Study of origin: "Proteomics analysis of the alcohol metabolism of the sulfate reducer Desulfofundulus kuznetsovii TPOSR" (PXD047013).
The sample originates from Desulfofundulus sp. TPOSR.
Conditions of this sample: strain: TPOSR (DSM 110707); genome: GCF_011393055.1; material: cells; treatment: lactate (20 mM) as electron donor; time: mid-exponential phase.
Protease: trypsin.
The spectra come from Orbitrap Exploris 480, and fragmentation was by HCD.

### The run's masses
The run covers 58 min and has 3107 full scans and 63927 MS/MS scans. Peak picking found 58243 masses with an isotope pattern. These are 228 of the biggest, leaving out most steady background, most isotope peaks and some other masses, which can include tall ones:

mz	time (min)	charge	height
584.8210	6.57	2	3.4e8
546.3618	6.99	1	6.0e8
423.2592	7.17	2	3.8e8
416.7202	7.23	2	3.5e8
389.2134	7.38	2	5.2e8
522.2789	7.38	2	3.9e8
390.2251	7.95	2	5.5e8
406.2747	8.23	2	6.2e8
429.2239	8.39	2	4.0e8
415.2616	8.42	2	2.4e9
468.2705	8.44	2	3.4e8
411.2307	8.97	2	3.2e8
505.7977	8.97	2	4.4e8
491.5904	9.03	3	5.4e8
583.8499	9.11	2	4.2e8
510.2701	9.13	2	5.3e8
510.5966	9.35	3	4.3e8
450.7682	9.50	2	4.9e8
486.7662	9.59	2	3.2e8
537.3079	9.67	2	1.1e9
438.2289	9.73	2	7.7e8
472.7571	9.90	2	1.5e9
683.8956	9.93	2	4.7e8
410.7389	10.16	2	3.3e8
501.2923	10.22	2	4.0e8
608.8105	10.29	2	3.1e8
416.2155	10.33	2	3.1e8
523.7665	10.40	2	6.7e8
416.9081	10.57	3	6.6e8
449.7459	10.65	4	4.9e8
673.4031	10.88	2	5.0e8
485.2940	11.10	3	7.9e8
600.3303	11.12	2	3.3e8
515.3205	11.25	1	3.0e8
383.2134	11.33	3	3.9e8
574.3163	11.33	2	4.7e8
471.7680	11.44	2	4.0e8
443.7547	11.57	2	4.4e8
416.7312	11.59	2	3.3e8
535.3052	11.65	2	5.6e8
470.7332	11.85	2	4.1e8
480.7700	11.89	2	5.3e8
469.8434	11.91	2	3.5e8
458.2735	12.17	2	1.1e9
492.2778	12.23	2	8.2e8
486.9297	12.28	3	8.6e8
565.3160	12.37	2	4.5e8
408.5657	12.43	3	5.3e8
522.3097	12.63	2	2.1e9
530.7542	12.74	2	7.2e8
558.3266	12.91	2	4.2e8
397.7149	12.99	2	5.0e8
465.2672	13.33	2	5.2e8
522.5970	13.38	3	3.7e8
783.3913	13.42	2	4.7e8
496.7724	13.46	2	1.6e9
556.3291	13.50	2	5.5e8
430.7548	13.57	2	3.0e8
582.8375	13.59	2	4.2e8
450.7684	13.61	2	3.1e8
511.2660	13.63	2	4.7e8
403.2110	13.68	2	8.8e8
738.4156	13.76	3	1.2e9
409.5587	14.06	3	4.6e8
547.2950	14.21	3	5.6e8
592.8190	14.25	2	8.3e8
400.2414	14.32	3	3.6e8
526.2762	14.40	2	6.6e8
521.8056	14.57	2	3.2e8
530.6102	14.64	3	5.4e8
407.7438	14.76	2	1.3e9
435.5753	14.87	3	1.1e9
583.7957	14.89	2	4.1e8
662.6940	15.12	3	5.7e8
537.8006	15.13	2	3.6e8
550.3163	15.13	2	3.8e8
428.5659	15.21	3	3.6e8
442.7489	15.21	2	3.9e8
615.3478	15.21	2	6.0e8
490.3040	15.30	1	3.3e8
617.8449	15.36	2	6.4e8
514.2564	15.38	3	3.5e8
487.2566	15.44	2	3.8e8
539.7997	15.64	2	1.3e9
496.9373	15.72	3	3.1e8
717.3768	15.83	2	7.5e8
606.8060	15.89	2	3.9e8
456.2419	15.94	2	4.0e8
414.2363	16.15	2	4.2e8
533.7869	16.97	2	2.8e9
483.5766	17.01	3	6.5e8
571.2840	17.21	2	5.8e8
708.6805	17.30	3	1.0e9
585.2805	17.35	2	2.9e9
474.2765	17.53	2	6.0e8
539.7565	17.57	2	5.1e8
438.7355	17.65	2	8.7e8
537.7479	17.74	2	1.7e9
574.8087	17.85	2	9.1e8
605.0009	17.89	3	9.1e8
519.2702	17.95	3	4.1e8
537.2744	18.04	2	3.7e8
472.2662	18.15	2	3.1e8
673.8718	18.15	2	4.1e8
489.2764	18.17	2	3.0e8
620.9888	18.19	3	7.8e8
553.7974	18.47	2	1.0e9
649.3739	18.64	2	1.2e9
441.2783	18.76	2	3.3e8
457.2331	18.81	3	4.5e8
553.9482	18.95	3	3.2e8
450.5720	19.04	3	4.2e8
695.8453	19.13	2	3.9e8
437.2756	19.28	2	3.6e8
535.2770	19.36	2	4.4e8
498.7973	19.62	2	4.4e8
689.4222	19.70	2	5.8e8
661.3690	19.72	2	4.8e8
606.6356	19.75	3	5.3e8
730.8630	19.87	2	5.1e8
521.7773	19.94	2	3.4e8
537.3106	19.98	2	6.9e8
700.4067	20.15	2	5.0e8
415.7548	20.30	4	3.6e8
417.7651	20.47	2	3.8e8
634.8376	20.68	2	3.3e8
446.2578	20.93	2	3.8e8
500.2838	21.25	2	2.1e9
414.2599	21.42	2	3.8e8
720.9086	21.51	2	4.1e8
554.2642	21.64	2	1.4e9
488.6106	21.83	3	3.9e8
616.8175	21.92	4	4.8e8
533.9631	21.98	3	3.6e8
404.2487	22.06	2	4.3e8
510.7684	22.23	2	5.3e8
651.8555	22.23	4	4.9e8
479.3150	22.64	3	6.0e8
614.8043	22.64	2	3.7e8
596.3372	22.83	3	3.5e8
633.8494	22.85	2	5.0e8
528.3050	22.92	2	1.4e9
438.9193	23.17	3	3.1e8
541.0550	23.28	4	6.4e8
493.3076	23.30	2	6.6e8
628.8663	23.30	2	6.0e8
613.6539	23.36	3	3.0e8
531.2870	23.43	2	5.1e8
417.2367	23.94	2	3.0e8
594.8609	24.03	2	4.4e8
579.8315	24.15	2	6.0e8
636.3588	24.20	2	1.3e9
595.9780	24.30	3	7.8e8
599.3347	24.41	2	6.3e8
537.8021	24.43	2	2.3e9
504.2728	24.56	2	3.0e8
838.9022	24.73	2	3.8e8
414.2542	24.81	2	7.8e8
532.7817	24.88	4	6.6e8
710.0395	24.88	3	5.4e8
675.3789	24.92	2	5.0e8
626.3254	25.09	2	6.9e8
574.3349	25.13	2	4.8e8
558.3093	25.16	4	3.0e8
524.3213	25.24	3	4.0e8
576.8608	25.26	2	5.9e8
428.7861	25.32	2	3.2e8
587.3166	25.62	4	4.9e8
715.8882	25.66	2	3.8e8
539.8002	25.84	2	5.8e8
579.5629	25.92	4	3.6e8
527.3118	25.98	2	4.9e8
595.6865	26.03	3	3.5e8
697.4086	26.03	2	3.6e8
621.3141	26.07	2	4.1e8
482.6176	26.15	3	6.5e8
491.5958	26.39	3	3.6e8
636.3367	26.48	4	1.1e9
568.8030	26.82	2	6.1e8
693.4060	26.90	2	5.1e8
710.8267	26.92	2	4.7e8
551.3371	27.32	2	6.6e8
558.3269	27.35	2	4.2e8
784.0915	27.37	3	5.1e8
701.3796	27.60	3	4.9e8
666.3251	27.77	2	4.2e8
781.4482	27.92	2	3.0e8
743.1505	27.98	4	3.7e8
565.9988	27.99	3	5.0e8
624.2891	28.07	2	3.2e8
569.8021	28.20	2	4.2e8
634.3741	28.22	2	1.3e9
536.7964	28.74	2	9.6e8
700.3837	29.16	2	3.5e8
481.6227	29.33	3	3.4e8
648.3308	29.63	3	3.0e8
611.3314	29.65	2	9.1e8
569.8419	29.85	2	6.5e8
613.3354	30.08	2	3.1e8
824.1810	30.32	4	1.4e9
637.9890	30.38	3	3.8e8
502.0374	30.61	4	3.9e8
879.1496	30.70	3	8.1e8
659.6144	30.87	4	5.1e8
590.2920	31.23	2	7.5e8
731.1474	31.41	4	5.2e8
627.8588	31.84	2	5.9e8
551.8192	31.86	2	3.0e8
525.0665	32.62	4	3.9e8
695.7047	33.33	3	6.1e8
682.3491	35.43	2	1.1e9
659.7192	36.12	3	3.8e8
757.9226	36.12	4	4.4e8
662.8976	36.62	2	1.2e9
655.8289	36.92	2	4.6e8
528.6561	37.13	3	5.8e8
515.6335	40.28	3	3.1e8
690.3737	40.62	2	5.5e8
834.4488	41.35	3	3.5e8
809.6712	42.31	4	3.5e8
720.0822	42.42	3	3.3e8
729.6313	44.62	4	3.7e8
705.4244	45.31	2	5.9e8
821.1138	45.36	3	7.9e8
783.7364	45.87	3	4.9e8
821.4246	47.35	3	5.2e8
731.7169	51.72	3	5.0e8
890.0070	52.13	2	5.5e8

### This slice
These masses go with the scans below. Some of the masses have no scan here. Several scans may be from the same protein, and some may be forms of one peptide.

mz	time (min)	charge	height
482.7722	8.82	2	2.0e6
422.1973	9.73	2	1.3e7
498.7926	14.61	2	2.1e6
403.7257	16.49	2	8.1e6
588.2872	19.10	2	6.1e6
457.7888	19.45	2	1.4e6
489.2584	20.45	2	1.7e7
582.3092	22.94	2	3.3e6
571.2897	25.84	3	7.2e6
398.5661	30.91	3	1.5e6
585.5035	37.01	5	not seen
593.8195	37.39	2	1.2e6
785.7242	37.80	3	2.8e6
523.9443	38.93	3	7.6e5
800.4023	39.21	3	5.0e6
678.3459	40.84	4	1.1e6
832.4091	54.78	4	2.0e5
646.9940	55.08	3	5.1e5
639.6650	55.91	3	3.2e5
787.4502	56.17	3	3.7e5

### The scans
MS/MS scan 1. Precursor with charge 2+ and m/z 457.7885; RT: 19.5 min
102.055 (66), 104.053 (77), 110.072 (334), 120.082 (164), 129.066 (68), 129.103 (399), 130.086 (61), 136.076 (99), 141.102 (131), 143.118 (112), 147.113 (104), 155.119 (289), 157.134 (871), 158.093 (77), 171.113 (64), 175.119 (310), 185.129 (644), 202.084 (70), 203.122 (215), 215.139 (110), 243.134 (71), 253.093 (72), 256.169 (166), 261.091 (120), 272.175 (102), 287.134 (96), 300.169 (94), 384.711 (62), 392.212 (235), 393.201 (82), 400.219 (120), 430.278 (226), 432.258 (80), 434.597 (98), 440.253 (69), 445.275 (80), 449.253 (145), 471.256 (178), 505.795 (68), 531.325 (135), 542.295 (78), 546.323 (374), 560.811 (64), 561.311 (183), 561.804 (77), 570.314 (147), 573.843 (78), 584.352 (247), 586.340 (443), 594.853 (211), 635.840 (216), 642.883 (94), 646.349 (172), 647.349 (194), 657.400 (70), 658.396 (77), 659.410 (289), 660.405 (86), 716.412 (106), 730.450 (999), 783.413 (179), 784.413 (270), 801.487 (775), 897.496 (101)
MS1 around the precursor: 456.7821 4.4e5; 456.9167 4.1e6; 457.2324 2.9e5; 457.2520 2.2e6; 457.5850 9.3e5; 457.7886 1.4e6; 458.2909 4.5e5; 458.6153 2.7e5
Peptide call: IAAITNAIK
Conf.: very high, 99%
Matched peaks: {"y1-H2O": 129.103, "y1-NH3": 130.086, "y1": 147.113, "a2": 157.134, "b2": 185.129, "b3": 256.169, "internal TNA": 287.134, "internal AITN": 400.219, "y4": 445.275, "y5": 546.323, "y6": 659.410, "y7": 730.450, "y8": 801.487}

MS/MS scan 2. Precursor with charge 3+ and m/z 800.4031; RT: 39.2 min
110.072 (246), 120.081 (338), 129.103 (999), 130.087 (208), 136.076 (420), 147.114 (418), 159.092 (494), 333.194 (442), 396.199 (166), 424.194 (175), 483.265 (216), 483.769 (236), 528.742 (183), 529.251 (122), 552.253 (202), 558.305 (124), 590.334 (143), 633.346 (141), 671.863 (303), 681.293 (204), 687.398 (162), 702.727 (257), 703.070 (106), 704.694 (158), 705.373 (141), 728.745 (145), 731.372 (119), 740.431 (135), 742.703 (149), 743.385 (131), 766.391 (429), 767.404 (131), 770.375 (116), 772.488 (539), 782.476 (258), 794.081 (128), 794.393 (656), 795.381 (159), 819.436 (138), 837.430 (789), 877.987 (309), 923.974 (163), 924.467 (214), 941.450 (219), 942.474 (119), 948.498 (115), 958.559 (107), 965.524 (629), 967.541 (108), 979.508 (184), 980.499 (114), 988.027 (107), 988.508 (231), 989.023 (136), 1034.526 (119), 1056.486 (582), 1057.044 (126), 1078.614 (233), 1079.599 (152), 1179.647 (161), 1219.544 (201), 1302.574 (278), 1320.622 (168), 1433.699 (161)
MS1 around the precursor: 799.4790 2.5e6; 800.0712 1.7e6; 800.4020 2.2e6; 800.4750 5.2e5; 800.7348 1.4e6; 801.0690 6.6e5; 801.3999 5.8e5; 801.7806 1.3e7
Peptide call: none found

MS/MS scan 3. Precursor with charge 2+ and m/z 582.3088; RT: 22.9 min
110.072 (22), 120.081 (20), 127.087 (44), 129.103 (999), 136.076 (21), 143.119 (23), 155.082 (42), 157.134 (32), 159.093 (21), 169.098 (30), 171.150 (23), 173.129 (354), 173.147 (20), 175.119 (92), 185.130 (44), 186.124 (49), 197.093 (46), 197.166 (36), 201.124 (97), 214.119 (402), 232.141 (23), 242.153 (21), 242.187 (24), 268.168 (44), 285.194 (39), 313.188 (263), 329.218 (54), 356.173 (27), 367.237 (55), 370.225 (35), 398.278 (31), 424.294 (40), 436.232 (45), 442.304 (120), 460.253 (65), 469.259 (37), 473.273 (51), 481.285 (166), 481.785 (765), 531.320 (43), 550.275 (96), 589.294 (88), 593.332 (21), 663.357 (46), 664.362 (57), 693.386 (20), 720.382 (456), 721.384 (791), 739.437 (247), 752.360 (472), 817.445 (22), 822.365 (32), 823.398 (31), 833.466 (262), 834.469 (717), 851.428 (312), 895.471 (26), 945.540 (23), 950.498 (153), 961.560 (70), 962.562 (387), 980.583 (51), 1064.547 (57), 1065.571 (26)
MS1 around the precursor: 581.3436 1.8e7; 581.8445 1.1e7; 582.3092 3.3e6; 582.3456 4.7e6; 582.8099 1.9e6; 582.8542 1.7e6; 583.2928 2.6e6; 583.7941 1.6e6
Peptide call: VNVVYEAVDR
Conf.: very high, 99%
Matched peaks: {"Imm-Y": 136.076, "y1": 175.119, "a2": 186.124, "b2-NH3": 197.093, "b2": 214.119, "a3": 285.194, "b3": 313.188, "y4": 460.253, "y5": 589.294, "y6": 752.360, "y7": 851.428, "y8": 950.498, "y9": 1064.547}
Likely interfering peptide: TVKIGINGFGR, 2+, precursor 581.34. Ions: b2 201.124, y2 232.141, b3 329.218, y4 436.232, b4 442.304, y5 550.275, y6 663.357, y7 720.382, y8 833.466, y9 961.560

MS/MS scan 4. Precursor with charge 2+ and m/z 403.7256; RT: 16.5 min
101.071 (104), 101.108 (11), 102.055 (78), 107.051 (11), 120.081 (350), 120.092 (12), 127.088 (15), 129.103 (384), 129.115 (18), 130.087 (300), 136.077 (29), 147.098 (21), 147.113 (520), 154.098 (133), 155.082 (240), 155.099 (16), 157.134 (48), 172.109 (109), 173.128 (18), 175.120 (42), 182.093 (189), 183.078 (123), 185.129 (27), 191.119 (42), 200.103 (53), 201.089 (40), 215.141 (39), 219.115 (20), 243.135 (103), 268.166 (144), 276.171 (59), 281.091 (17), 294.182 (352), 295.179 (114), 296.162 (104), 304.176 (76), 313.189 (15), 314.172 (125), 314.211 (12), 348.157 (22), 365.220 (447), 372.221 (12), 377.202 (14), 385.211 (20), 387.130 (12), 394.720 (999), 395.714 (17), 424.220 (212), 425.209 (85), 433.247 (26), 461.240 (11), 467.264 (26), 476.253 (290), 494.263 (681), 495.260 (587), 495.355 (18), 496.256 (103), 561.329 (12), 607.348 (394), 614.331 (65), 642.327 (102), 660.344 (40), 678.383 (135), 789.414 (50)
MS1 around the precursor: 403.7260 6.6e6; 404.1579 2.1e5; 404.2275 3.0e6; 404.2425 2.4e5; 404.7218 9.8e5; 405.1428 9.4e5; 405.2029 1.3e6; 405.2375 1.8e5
Peptide call: QAIEAFK
Conf.: very high, 99%
Matched peaks: {"a1": 101.071, "Imm-K": 101.108, "Imm-E": 102.055, "Imm-F": 120.081, "y1-H2O": 129.103, "y1-NH3": 130.087, "y1": 147.113, "internal AI-CO": 157.134, "a2": 172.109, "b2-H2O": 182.093, "b2-NH3": 183.078, "internal AI": 185.129, "internal AF-CO": 191.119, "b2": 200.103, "internal EA": 201.089, "internal IE-CO": 215.141, "internal AF": 219.115, "internal IE": 243.135, "y2-H2O": 276.171, "y2": 294.182, "b3-H2O": 295.179, "b3-NH3": 296.162, "y5 2+": 304.176, "b3": 313.189, "internal AIE": 314.172, "internal EAF": 348.157, "y3": 365.220, "internal AIEA": 385.211, "precursor-H2O 2+": 394.720, "b4-H2O": 424.220, "b4-NH3": 425.209, "internal IEAF": 461.240, "y4-H2O": 476.253, "y4": 494.263, "b5-H2O": 495.260, "y5": 607.348, "b6-H2O": 642.327, "b6": 660.344, "y6": 678.383}

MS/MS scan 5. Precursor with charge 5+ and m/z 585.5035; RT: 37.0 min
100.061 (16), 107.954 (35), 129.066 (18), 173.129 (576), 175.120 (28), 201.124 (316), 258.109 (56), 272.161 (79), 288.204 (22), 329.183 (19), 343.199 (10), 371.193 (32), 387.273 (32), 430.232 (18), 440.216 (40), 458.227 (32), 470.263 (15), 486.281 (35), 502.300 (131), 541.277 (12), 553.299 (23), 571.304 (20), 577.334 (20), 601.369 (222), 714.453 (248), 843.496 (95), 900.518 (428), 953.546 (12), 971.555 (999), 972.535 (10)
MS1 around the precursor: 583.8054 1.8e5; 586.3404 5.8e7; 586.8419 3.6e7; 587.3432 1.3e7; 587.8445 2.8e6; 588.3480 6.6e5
Peptide call: GREVEIDGIGDGRDIFIPGIMEHIER
Conf.: low, 60%
Alternative assignments: none of these, low, 40%
Matched peaks: {"y1": 175.120, "y9 2+": 541.277}

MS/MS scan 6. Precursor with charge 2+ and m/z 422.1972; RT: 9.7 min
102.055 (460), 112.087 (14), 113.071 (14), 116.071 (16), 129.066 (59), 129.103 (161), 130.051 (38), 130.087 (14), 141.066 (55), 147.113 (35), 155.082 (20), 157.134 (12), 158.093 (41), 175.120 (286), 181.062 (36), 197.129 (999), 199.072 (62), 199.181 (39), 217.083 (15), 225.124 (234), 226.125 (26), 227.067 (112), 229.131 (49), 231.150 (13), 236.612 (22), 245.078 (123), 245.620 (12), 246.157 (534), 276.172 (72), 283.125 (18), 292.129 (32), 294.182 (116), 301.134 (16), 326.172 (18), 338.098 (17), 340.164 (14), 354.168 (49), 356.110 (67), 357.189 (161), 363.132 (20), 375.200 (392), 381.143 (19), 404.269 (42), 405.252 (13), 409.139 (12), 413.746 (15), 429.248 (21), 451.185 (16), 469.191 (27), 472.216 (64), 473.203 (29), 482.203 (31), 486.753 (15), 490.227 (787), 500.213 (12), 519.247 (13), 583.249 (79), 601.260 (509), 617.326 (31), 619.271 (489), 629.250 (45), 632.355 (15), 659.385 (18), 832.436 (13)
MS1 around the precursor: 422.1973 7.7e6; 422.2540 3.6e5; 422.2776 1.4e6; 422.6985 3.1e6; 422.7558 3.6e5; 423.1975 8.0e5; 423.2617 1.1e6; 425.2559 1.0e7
Peptide call: ELE(-h2o)DEAR
Conf.: high, 85%
Alternative assignments: none of these, very low, 15%
Matched peaks: {"a1": 102.055, "Imm-R-NH3": 112.087, "y1-NH3": 158.093, "y1": 175.120, "internal E(-h2o)D-CO": 199.072, "internal DE-CO": 217.083, "b2-H2O": 225.124, "internal E(-h2o)D": 227.067, "y2-NH3": 229.131, "y4-H2O 2+": 236.612, "internal DE": 245.078, "y4 2+": 245.620, "y2": 246.157, "y5-H2O 2+": 292.129, "y5 2+": 301.134, "a3": 326.172, "internal E(-h2o)DE-H2O": 338.098, "b3": 354.168, "internal E(-h2o)DE": 356.110, "y3-H2O": 357.189, "y3": 375.200, "b4-H2O": 451.185, "b4": 469.191, "y4-H2O": 472.216, "y4-NH3": 473.203, "y4": 490.227, "y5-H2O": 583.249, "y5": 601.260}

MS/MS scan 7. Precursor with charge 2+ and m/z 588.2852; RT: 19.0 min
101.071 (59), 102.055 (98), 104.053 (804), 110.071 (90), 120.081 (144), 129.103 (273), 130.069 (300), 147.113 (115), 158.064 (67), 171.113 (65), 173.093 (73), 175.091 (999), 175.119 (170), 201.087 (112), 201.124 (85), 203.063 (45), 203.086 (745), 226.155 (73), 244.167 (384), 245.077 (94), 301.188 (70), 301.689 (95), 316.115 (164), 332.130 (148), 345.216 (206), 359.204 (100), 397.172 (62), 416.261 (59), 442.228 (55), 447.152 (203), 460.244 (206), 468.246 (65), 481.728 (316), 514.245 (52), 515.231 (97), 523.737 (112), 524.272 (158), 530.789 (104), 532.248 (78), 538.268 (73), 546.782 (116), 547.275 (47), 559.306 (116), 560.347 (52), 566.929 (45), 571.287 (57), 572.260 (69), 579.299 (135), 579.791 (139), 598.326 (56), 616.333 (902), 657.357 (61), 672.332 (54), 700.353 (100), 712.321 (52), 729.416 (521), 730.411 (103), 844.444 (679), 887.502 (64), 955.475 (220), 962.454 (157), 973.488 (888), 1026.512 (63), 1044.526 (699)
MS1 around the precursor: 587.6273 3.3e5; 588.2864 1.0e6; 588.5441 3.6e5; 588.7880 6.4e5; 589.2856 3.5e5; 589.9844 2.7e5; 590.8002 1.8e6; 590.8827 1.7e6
Peptide call: MAEDLGVDTPK
Conf.: very high, 99%
Matched peaks: {"Imm-E": 102.055, "Imm-M": 104.053, "y1-H2O": 129.103, "y1": 147.113, "internal LG": 171.113, "internal AE-CO": 173.093, "a2": 175.091, "internal AE": 201.087, "b2": 203.086, "y2-H2O": 226.155, "y2": 244.167, "internal ED": 245.077, "internal AED": 316.115, "b3": 332.130, "y3": 345.216, "y4-H2O": 442.228, "b4": 447.152, "y4": 460.244, "y5": 559.306, "y6-H2O": 598.326, "y6": 616.333, "y7": 729.416, "y8": 844.444, "y9-H2O": 955.475, "y9": 973.488, "y10-H2O": 1026.512, "y10": 1044.526}

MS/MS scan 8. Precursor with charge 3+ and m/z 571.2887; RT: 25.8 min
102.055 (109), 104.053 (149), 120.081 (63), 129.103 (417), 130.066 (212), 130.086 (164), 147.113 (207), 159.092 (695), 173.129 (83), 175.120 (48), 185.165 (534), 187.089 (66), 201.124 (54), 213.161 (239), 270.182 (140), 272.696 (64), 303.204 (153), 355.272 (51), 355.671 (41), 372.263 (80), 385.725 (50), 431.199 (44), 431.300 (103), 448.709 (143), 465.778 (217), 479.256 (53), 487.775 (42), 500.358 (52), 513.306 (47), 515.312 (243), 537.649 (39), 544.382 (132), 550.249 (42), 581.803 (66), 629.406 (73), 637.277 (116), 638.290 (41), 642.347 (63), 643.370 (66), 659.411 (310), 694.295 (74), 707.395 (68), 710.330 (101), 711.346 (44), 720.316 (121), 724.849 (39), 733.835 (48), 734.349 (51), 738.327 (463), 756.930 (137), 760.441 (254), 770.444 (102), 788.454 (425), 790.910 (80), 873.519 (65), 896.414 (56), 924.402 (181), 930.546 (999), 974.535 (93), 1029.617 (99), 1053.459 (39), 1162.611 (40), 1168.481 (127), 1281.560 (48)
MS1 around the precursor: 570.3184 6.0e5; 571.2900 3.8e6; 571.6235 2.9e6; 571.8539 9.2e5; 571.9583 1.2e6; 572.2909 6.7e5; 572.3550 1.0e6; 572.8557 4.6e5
Peptide call: MDRFSTWEDLKGVK
Conf.: very high, 99%
Matched peaks: {"Imm-E": 102.055, "Imm-M": 104.053, "Imm-F": 120.081, "y1-H2O": 129.103, "y1-NH3": 130.086, "y1": 147.113, "Imm-W": 159.092, "y5 2+": 272.696, "y3": 303.204, "y7-H2O 2+": 385.725, "y4": 431.300, "y8-NH3 2+": 479.256, "y8 2+": 487.775, "y5": 544.382, "b4": 550.249, "y10 2+": 581.803, "b5": 637.277, "y6": 659.411, "a6": 710.330, "b6-H2O": 720.316, "b12-H2O 2+": 724.849, "b12 2+": 733.835, "b6": 738.327, "y7-H2O": 770.444, "y7": 788.454, "y13 2+": 790.910, "a7": 896.414, "b7": 924.402, "y8": 974.535, "b8": 1053.459, "y10": 1162.611, "b9": 1168.481, "b10": 1281.560}

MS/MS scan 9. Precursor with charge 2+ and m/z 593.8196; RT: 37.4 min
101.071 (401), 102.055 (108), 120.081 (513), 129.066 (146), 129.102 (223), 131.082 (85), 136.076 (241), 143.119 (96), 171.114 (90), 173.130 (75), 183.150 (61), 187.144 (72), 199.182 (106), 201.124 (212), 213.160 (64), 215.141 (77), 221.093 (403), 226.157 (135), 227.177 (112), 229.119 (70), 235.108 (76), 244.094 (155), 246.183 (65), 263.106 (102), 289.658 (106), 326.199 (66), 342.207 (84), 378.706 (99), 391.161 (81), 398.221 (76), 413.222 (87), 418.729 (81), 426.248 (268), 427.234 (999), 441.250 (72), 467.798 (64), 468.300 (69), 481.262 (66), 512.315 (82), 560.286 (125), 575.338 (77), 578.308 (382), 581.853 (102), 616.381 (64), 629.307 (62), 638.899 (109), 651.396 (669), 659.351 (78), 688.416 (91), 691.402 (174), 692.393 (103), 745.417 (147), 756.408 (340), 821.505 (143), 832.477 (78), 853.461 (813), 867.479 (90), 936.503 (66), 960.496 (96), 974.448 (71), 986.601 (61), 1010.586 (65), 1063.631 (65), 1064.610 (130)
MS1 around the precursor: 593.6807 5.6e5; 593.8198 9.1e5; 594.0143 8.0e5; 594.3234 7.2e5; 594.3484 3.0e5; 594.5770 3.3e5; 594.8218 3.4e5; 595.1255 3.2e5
Peptide call: YGLPPVFHIGS
Conf.: very high, 99%
Matched peaks: {"Imm-F": 120.081, "Imm-Y": 136.076, "b2": 221.093, "y7 2+": 378.706, "internal FHI": 398.221, "y8 2+": 427.234, "internal PPVF": 441.250, "y5": 560.286, "internal PPVFH": 578.308, "y6": 659.351, "y7": 756.408, "y8": 853.461}

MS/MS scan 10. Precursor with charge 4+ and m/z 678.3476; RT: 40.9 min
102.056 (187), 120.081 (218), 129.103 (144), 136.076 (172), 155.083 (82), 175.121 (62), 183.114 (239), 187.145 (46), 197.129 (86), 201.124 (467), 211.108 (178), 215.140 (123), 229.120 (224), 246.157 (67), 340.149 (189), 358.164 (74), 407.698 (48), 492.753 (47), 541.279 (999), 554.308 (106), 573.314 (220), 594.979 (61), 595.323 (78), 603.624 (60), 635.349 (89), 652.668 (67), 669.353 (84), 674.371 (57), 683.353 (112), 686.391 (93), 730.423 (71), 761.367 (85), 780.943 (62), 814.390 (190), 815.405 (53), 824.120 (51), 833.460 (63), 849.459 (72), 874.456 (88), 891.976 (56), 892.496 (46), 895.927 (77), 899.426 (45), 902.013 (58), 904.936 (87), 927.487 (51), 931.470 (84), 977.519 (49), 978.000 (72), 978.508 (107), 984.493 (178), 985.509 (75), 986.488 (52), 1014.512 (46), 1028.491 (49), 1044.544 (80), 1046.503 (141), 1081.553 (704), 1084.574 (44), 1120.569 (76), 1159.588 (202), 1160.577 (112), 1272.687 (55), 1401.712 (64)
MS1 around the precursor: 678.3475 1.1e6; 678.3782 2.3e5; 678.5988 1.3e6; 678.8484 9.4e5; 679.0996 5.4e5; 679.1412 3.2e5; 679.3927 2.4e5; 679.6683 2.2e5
Peptide call: EVEIDGIGDGRDIFIPGIMEHIER
Conf.: very high, 99%
Matched peaks: {"a1": 102.056, "Imm-F": 120.081, "internal PG": 155.083, "y1": 175.121, "a2": 201.124, "b2-H2O": 211.108, "b2": 229.120, "b3-H2O": 340.149, "b3": 358.164, "y6 2+": 407.698, "y8 2+": 492.753, "y9 2+": 541.279, "y4": 554.308, "y15 3+": 594.979, "y5": 683.353, "y6": 814.390, "b15 2+": 815.405, "y15 2+": 891.976, "y7": 927.487, "y17 2+": 978.000, "y17 2+ iso1": 978.508, "y8": 984.493, "b19 2+": 1014.512, "y9": 1081.553, "y20 2+": 1120.569}

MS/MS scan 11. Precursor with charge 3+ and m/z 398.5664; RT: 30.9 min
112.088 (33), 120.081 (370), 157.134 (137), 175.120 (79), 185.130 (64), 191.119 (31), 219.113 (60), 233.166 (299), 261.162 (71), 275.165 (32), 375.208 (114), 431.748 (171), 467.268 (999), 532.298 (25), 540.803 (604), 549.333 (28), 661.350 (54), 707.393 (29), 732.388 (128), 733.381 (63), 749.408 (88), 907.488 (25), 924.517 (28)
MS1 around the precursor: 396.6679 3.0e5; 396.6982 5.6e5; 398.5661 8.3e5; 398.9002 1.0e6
Peptide call: LFAIAEAFRR
Conf.: very high, 99%
Matched peaks: {"Imm-R-NH3": 112.088, "Imm-F": 120.081, "internal AI-CO": 157.134, "y1": 175.120, "internal AI": 185.130, "internal FA-CO": 191.119, "internal FA": 219.113, "a2": 233.166, "b2": 261.162, "y4 2+": 275.165, "y6 2+": 375.208, "y7 2+": 431.748, "y8 2+": 467.268, "y4-NH3": 532.298, "y9 2+": 540.803, "y4": 549.333, "y5-NH3": 661.350, "y6-NH3": 732.388, "y6": 749.408}

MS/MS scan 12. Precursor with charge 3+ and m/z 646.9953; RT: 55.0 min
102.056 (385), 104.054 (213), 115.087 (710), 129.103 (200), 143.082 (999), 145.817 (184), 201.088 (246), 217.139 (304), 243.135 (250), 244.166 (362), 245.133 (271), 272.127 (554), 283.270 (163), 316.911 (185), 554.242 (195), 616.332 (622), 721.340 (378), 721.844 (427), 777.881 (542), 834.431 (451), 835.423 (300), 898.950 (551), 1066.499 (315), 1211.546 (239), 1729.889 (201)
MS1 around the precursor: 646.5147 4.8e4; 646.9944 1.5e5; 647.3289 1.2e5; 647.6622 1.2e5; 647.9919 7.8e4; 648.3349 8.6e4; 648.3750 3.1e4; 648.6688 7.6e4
Peptide call: AAELLMLMAEDLGVDTPK with a sodium ion in place of a proton (+21.982 Da); the site is not settled
Conf.: low, 40%
Alternative assignments: none of these, low, 60%
Matched peaks: {"Imm-E": 102.056, "Imm-M": 104.054, "a2": 115.087, "y1-H2O": 129.103, "b2": 143.082, "internal AE": 201.088, "internal LM-CO": 217.139, "internal EL": 243.135, "y2": 244.166, "internal LM": 245.133, "b3": 272.127, "y6": 616.332, "y13 2+": 721.340, "y13 2+ iso1": 721.844, "y14 2+": 777.881, "y15 2+": 834.431, "y16 2+": 898.950, "y10": 1066.499}

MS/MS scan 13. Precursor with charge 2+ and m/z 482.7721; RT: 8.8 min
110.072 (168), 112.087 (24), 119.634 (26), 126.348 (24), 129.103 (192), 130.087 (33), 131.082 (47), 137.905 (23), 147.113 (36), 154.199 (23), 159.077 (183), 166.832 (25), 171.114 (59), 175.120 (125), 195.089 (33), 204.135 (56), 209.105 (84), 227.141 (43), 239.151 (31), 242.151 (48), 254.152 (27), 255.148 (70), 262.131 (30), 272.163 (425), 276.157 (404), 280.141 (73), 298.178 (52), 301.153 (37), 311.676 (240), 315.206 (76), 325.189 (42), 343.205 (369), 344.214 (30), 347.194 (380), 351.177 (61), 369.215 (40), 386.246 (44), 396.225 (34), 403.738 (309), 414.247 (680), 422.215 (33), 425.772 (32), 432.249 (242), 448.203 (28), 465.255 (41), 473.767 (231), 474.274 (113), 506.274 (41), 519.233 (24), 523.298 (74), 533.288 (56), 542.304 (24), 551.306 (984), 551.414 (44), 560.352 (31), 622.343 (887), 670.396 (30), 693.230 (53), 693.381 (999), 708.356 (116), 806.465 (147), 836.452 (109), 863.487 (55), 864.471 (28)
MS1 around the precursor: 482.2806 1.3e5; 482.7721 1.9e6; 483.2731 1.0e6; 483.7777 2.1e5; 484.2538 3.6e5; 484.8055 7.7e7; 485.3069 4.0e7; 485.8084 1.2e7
Peptide call: TGLAAHAAPR
Conf.: very high, 99%
Matched peaks: {"Imm-H": 110.072, "Imm-R-NH3": 112.087, "a2": 131.082, "b2": 159.077, "internal GL": 171.114, "y1": 175.120, "internal AH": 209.105, "internal GLA": 242.151, "b3-H2O": 254.152, "y2-NH3": 255.148, "b3": 272.163, "y5 2+": 276.157, "internal AAH": 280.141, "y6 2+": 311.676, "b4-H2O": 325.189, "y3": 343.205, "b8 2+": 347.194, "internal AAHA": 351.177, "b5-H2O": 396.225, "y8 2+": 403.738, "y4": 414.247, "y9 2+": 432.249, "precursor-H2O 2+": 473.767, "b6-H2O": 533.288, "y5": 551.306, "b7": 622.343, "b8": 693.381, "y8": 806.465, "y9": 863.487}

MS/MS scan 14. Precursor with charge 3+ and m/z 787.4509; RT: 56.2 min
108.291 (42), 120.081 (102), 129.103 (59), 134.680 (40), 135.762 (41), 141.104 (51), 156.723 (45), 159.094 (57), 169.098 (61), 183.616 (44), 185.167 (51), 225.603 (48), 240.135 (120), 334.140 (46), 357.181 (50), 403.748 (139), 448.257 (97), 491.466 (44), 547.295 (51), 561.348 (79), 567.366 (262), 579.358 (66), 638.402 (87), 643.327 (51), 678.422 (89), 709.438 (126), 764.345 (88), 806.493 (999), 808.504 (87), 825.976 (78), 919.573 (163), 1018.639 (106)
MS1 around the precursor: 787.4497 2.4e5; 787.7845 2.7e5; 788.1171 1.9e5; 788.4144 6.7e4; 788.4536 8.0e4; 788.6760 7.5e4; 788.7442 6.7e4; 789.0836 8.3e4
Peptide call: LMDAFWPGPLTLVLPAAPVVPR
Conf.: high, 90%
Matched peaks: {"Imm-F": 120.081, "internal PA-CO": 141.104, "Imm-W": 159.094, "internal PA": 169.098, "internal PAA": 240.135, "internal DAF": 334.140, "y8 2+": 403.748, "y5": 567.366, "y6": 638.402, "y7": 709.438, "b6": 764.345, "y8": 806.493, "y9": 919.573, "y10": 1018.639}

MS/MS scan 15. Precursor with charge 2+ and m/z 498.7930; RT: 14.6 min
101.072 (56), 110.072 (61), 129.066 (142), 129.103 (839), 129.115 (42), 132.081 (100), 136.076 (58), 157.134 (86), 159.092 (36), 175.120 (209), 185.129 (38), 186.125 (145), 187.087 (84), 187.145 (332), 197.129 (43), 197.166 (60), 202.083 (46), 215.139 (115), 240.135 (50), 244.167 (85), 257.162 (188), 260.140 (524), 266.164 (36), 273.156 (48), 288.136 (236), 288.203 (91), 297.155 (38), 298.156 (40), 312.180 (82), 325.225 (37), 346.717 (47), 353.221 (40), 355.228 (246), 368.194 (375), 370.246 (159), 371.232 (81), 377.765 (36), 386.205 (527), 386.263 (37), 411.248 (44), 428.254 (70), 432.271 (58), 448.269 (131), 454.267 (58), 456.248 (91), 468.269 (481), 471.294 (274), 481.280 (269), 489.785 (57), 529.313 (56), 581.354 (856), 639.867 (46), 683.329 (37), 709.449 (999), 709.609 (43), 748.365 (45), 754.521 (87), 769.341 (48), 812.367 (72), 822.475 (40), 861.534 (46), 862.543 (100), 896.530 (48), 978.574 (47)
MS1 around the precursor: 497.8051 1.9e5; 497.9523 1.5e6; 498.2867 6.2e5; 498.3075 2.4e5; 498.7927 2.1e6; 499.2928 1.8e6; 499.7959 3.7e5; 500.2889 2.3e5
Peptide call: TWKLGVHR
Conf.: very high, 99%
Matched peaks: {"Imm-H": 110.072, "Imm-R": 129.115, "Imm-W": 159.092, "y1": 175.120, "a2": 260.140, "b2": 288.136, "y2": 312.180, "y6-NH3 2+": 346.717, "y6 2+": 355.228, "y3": 411.248, "y7 2+": 448.269, "y4": 468.269, "precursor-H2O 2+": 489.785, "b4": 529.313, "y5": 581.354, "y6": 709.449}

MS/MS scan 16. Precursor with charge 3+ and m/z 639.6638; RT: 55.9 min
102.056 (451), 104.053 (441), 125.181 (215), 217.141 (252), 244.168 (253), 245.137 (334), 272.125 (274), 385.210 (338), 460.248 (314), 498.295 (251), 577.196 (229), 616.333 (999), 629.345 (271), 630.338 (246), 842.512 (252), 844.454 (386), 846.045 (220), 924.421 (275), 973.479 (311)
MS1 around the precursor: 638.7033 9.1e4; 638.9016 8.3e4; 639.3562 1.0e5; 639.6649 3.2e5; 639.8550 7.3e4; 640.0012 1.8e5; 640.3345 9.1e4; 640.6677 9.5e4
Against scan 7, this peptide measures about 741.41 Da heavier. The peaks in common include scan 7's y2, y4, y6, y8 and y9.
Peptide call: AAELLMLMAEDLGVDTPK
Conf.: very high, 99%
Matched peaks: {"Imm-E": 102.056, "Imm-M": 104.053, "y2": 244.168, "b3": 272.125, "b4": 385.210, "y4": 460.248, "b5": 498.295, "y6": 616.333, "b6": 629.345, "y8": 844.454, "y9": 973.479}

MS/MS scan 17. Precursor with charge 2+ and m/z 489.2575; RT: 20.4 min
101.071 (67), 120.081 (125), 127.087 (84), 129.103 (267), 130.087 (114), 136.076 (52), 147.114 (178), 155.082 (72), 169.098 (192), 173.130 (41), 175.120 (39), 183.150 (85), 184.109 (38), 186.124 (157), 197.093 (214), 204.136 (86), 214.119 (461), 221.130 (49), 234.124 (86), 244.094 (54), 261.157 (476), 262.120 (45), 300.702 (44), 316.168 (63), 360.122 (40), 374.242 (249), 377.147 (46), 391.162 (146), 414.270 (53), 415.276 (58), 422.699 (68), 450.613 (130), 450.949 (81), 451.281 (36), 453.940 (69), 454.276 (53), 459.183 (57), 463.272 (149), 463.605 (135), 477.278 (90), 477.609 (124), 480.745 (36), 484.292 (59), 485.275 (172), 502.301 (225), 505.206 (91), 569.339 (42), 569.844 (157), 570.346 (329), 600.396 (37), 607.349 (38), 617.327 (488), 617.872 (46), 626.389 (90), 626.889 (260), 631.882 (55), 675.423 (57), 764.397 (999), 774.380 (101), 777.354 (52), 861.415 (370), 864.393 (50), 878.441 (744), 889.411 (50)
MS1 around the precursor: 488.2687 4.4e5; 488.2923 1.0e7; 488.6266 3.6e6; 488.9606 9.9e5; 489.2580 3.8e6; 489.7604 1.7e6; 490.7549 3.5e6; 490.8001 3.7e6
Peptide call: VNFDQIGGK
Conf.: very high, 99%
Matched peaks: {"Imm-Q": 101.071, "Imm-F": 120.081, "y1-H2O": 129.103, "y1-NH3": 130.087, "y1": 147.114, "a2": 186.124, "b2-NH3": 197.093, "y2": 204.136, "b2": 214.119, "internal NF-CO": 234.124, "internal DQ": 244.094, "y3": 261.157, "internal NF": 262.120, "y4": 374.242, "internal NFD": 377.147, "internal FDQ": 391.162, "precursor-NH3 2+": 480.745, "y5-NH3": 485.275, "y5": 502.301, "internal NFDQ": 505.206, "y6": 617.327, "y7": 764.397, "b7": 774.380, "y8-NH3": 861.415, "y8": 878.441}

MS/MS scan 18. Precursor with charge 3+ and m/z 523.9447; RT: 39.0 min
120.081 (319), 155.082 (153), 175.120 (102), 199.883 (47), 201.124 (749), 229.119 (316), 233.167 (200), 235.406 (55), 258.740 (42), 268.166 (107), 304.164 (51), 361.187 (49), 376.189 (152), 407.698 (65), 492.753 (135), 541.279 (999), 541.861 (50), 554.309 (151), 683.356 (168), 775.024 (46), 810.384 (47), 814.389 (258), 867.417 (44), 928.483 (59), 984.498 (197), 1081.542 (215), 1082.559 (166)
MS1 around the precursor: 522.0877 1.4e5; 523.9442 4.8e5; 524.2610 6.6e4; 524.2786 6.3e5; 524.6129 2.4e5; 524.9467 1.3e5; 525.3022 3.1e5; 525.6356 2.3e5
Relative to scan 10, the neutral mass is about 1140.55 Da lighter. The peaks in common include scan 10's y4, y5, y6, y6 2+, y8, y8 2+, y9 and y9 2+.
Peptide call: DIFIPGIMEHIER
Conf.: very high, 99%
Matched peaks: {"Imm-F": 120.081, "internal PG": 155.082, "y1": 175.120, "a2": 201.124, "b2": 229.119, "internal IPG": 268.166, "y2": 304.164, "b3": 376.189, "y6 2+": 407.698, "y8 2+": 492.753, "y9 2+": 541.279, "y4": 554.309, "y5": 683.356, "y6": 814.389, "y8": 984.498, "y9": 1081.542}

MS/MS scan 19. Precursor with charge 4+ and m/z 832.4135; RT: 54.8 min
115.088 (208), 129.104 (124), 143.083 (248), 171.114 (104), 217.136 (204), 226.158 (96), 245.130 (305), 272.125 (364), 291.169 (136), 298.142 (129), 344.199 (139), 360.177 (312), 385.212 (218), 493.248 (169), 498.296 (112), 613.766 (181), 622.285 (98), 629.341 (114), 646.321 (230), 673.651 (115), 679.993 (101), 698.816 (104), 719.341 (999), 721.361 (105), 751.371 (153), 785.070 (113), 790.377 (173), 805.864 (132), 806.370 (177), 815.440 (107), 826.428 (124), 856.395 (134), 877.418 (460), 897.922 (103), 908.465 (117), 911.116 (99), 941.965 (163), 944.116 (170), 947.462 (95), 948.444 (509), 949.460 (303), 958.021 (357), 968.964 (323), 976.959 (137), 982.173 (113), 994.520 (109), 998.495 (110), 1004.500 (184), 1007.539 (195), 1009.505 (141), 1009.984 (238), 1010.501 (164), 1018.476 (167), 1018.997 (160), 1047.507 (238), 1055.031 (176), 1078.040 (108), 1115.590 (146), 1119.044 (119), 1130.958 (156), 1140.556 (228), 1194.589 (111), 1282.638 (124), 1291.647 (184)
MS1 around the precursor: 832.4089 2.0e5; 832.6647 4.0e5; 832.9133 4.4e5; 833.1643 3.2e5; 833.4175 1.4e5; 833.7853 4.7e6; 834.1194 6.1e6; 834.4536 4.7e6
Relative to scan 16, this peptide measures about 1409.66 Da heavier. Shared peaks include scan 16's b3, b4, b5 and b6.
Peptide call: AAELLMLMAEDLGVDTPKVPFVASAPEAMSGK, carrying a potassium ion in place of a proton (+37.956 Da) at an undetermined site
Conf.: high, 90%
Matched peaks: {"a2": 115.088, "y1-H2O": 129.104, "b2": 143.083, "internal LG": 171.114, "internal PF-CO": 217.136, "internal PK": 226.158, "internal PF": 245.130, "b3": 272.125, "y3": 291.169, "internal APE": 298.142, "internal VPF": 344.199, "y7 2+": 360.177, "b4": 385.212, "y5": 493.248, "b5": 498.296, "y6": 622.285, "b6": 629.341, "y13 2+": 646.321, "y7": 719.341, "y8": 790.377, "y9": 877.418, "y10": 948.444, "b18 2+": 968.964, "y20 2+": 994.520, "b19-H2O 2+": 1009.505, "b19-NH3 2+": 1009.984, "b19 2+": 1018.476, "y11": 1047.507, "b21 2+": 1140.556, "y12": 1194.589, "y13": 1291.647}

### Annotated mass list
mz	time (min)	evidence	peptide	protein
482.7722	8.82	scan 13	TGLAAHAAPR	acetate--CoA ligase (A0A1M6IEE4)
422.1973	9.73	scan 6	ELE(-h2o)DEAR	Carbon monoxide dehydrogenase (A0A1M6DNC7)
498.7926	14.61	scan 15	TWKLGVHR	Carbon monoxide dehydrogenase (A0A1M6DNC7)
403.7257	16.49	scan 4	QAIEAFK	Carbon monoxide dehydrogenase (A0A1M6DNC7)
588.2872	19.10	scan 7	MAEDLGVDTPK	Carbon monoxide dehydrogenase (A0A1M6DNC7)
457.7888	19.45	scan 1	IAAITNAIK	Competence protein ComFB (A0A1M6DF55)
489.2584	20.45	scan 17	VNFDQIGGK	Competence protein ComFB (A0A1M6DF55)
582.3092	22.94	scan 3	VNVVYEAVDR	a variant or close relative of acetate--CoA ligase (A0A1M6IEE4)
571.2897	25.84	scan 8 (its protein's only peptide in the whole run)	MDRFSTWEDLKGVK	Creatinine amidohydrolase (A0A1M6KZN3) (rests on one peptide)
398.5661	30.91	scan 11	LFAIAEAFRR	carB
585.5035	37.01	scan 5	GREVEIDGIGDGRDIFIPGIMEHIER (uncertain)	carB, if the peptide is right
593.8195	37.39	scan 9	YGLPPVFHIGS	Carbon monoxide dehydrogenase (A0A1M6DNC7)
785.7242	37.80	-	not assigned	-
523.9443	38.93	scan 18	DIFIPGIMEHIER	carB
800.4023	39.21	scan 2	not assigned	-
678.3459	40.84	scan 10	EVEIDGIGDGRDIFIPGIMEHIER	carB
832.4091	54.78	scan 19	AAELLMLMAEDLGVDTPKVPFVASAPEAMSGK with a potassium ion in place of a proton (+37.956 Da); the site is not settled	Carbon monoxide dehydrogenase (A0A1M6DNC7)
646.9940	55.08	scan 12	AAELLMLMAEDLGVDTPK with a sodium ion in place of a proton (+21.982 Da); the site is not settled (only a guess)	Carbon monoxide dehydrogenase (A0A1M6DNC7), if the peptide is right
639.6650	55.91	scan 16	AAELLMLMAEDLGVDTPK	Carbon monoxide dehydrogenase (A0A1M6DNC7)
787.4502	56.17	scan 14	LMDAFWPGPLTLVLPAAPVVPR	Threonylcarbamoyl-AMP synthase (A0A1M6HML0)

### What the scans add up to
- Scans 1 and 17: 2 peptides of Competence protein ComFB (SAMN02745219_00892, A0A1M6DF55, Desulfofundulus thermosubterraneus). These scans cover residues 62-70 and 74-82 of its 95 residues.
- Scans 3 and 13: 2 peptides of acetate--CoA ligase (SAMN02745219_02301, A0A1M6IEE4, Desulfofundulus thermosubterraneus) or of its close relatives.
- Scans 4, 6, 7, 9, 15, 16 and 19: 7 peptides of Carbon monoxide dehydrogenase (SAMN02745219_00981, A0A1M6DNC7, Desulfofundulus thermosubterraneus). These scans cover residues 298-304, 404-410, 538-548, 555-586 and 652-659 of its 673 residues. Scan 12 may belong here too.
- Scans 10, 11 and 18: 3 peptides of Carbamoyl phosphate synthase large chain (carB, A0A1M6J1Q2, Desulfofundulus thermosubterraneus). These scans cover residues 432-441 and 754-777 of its 1082 residues. Scan 5 may belong here too.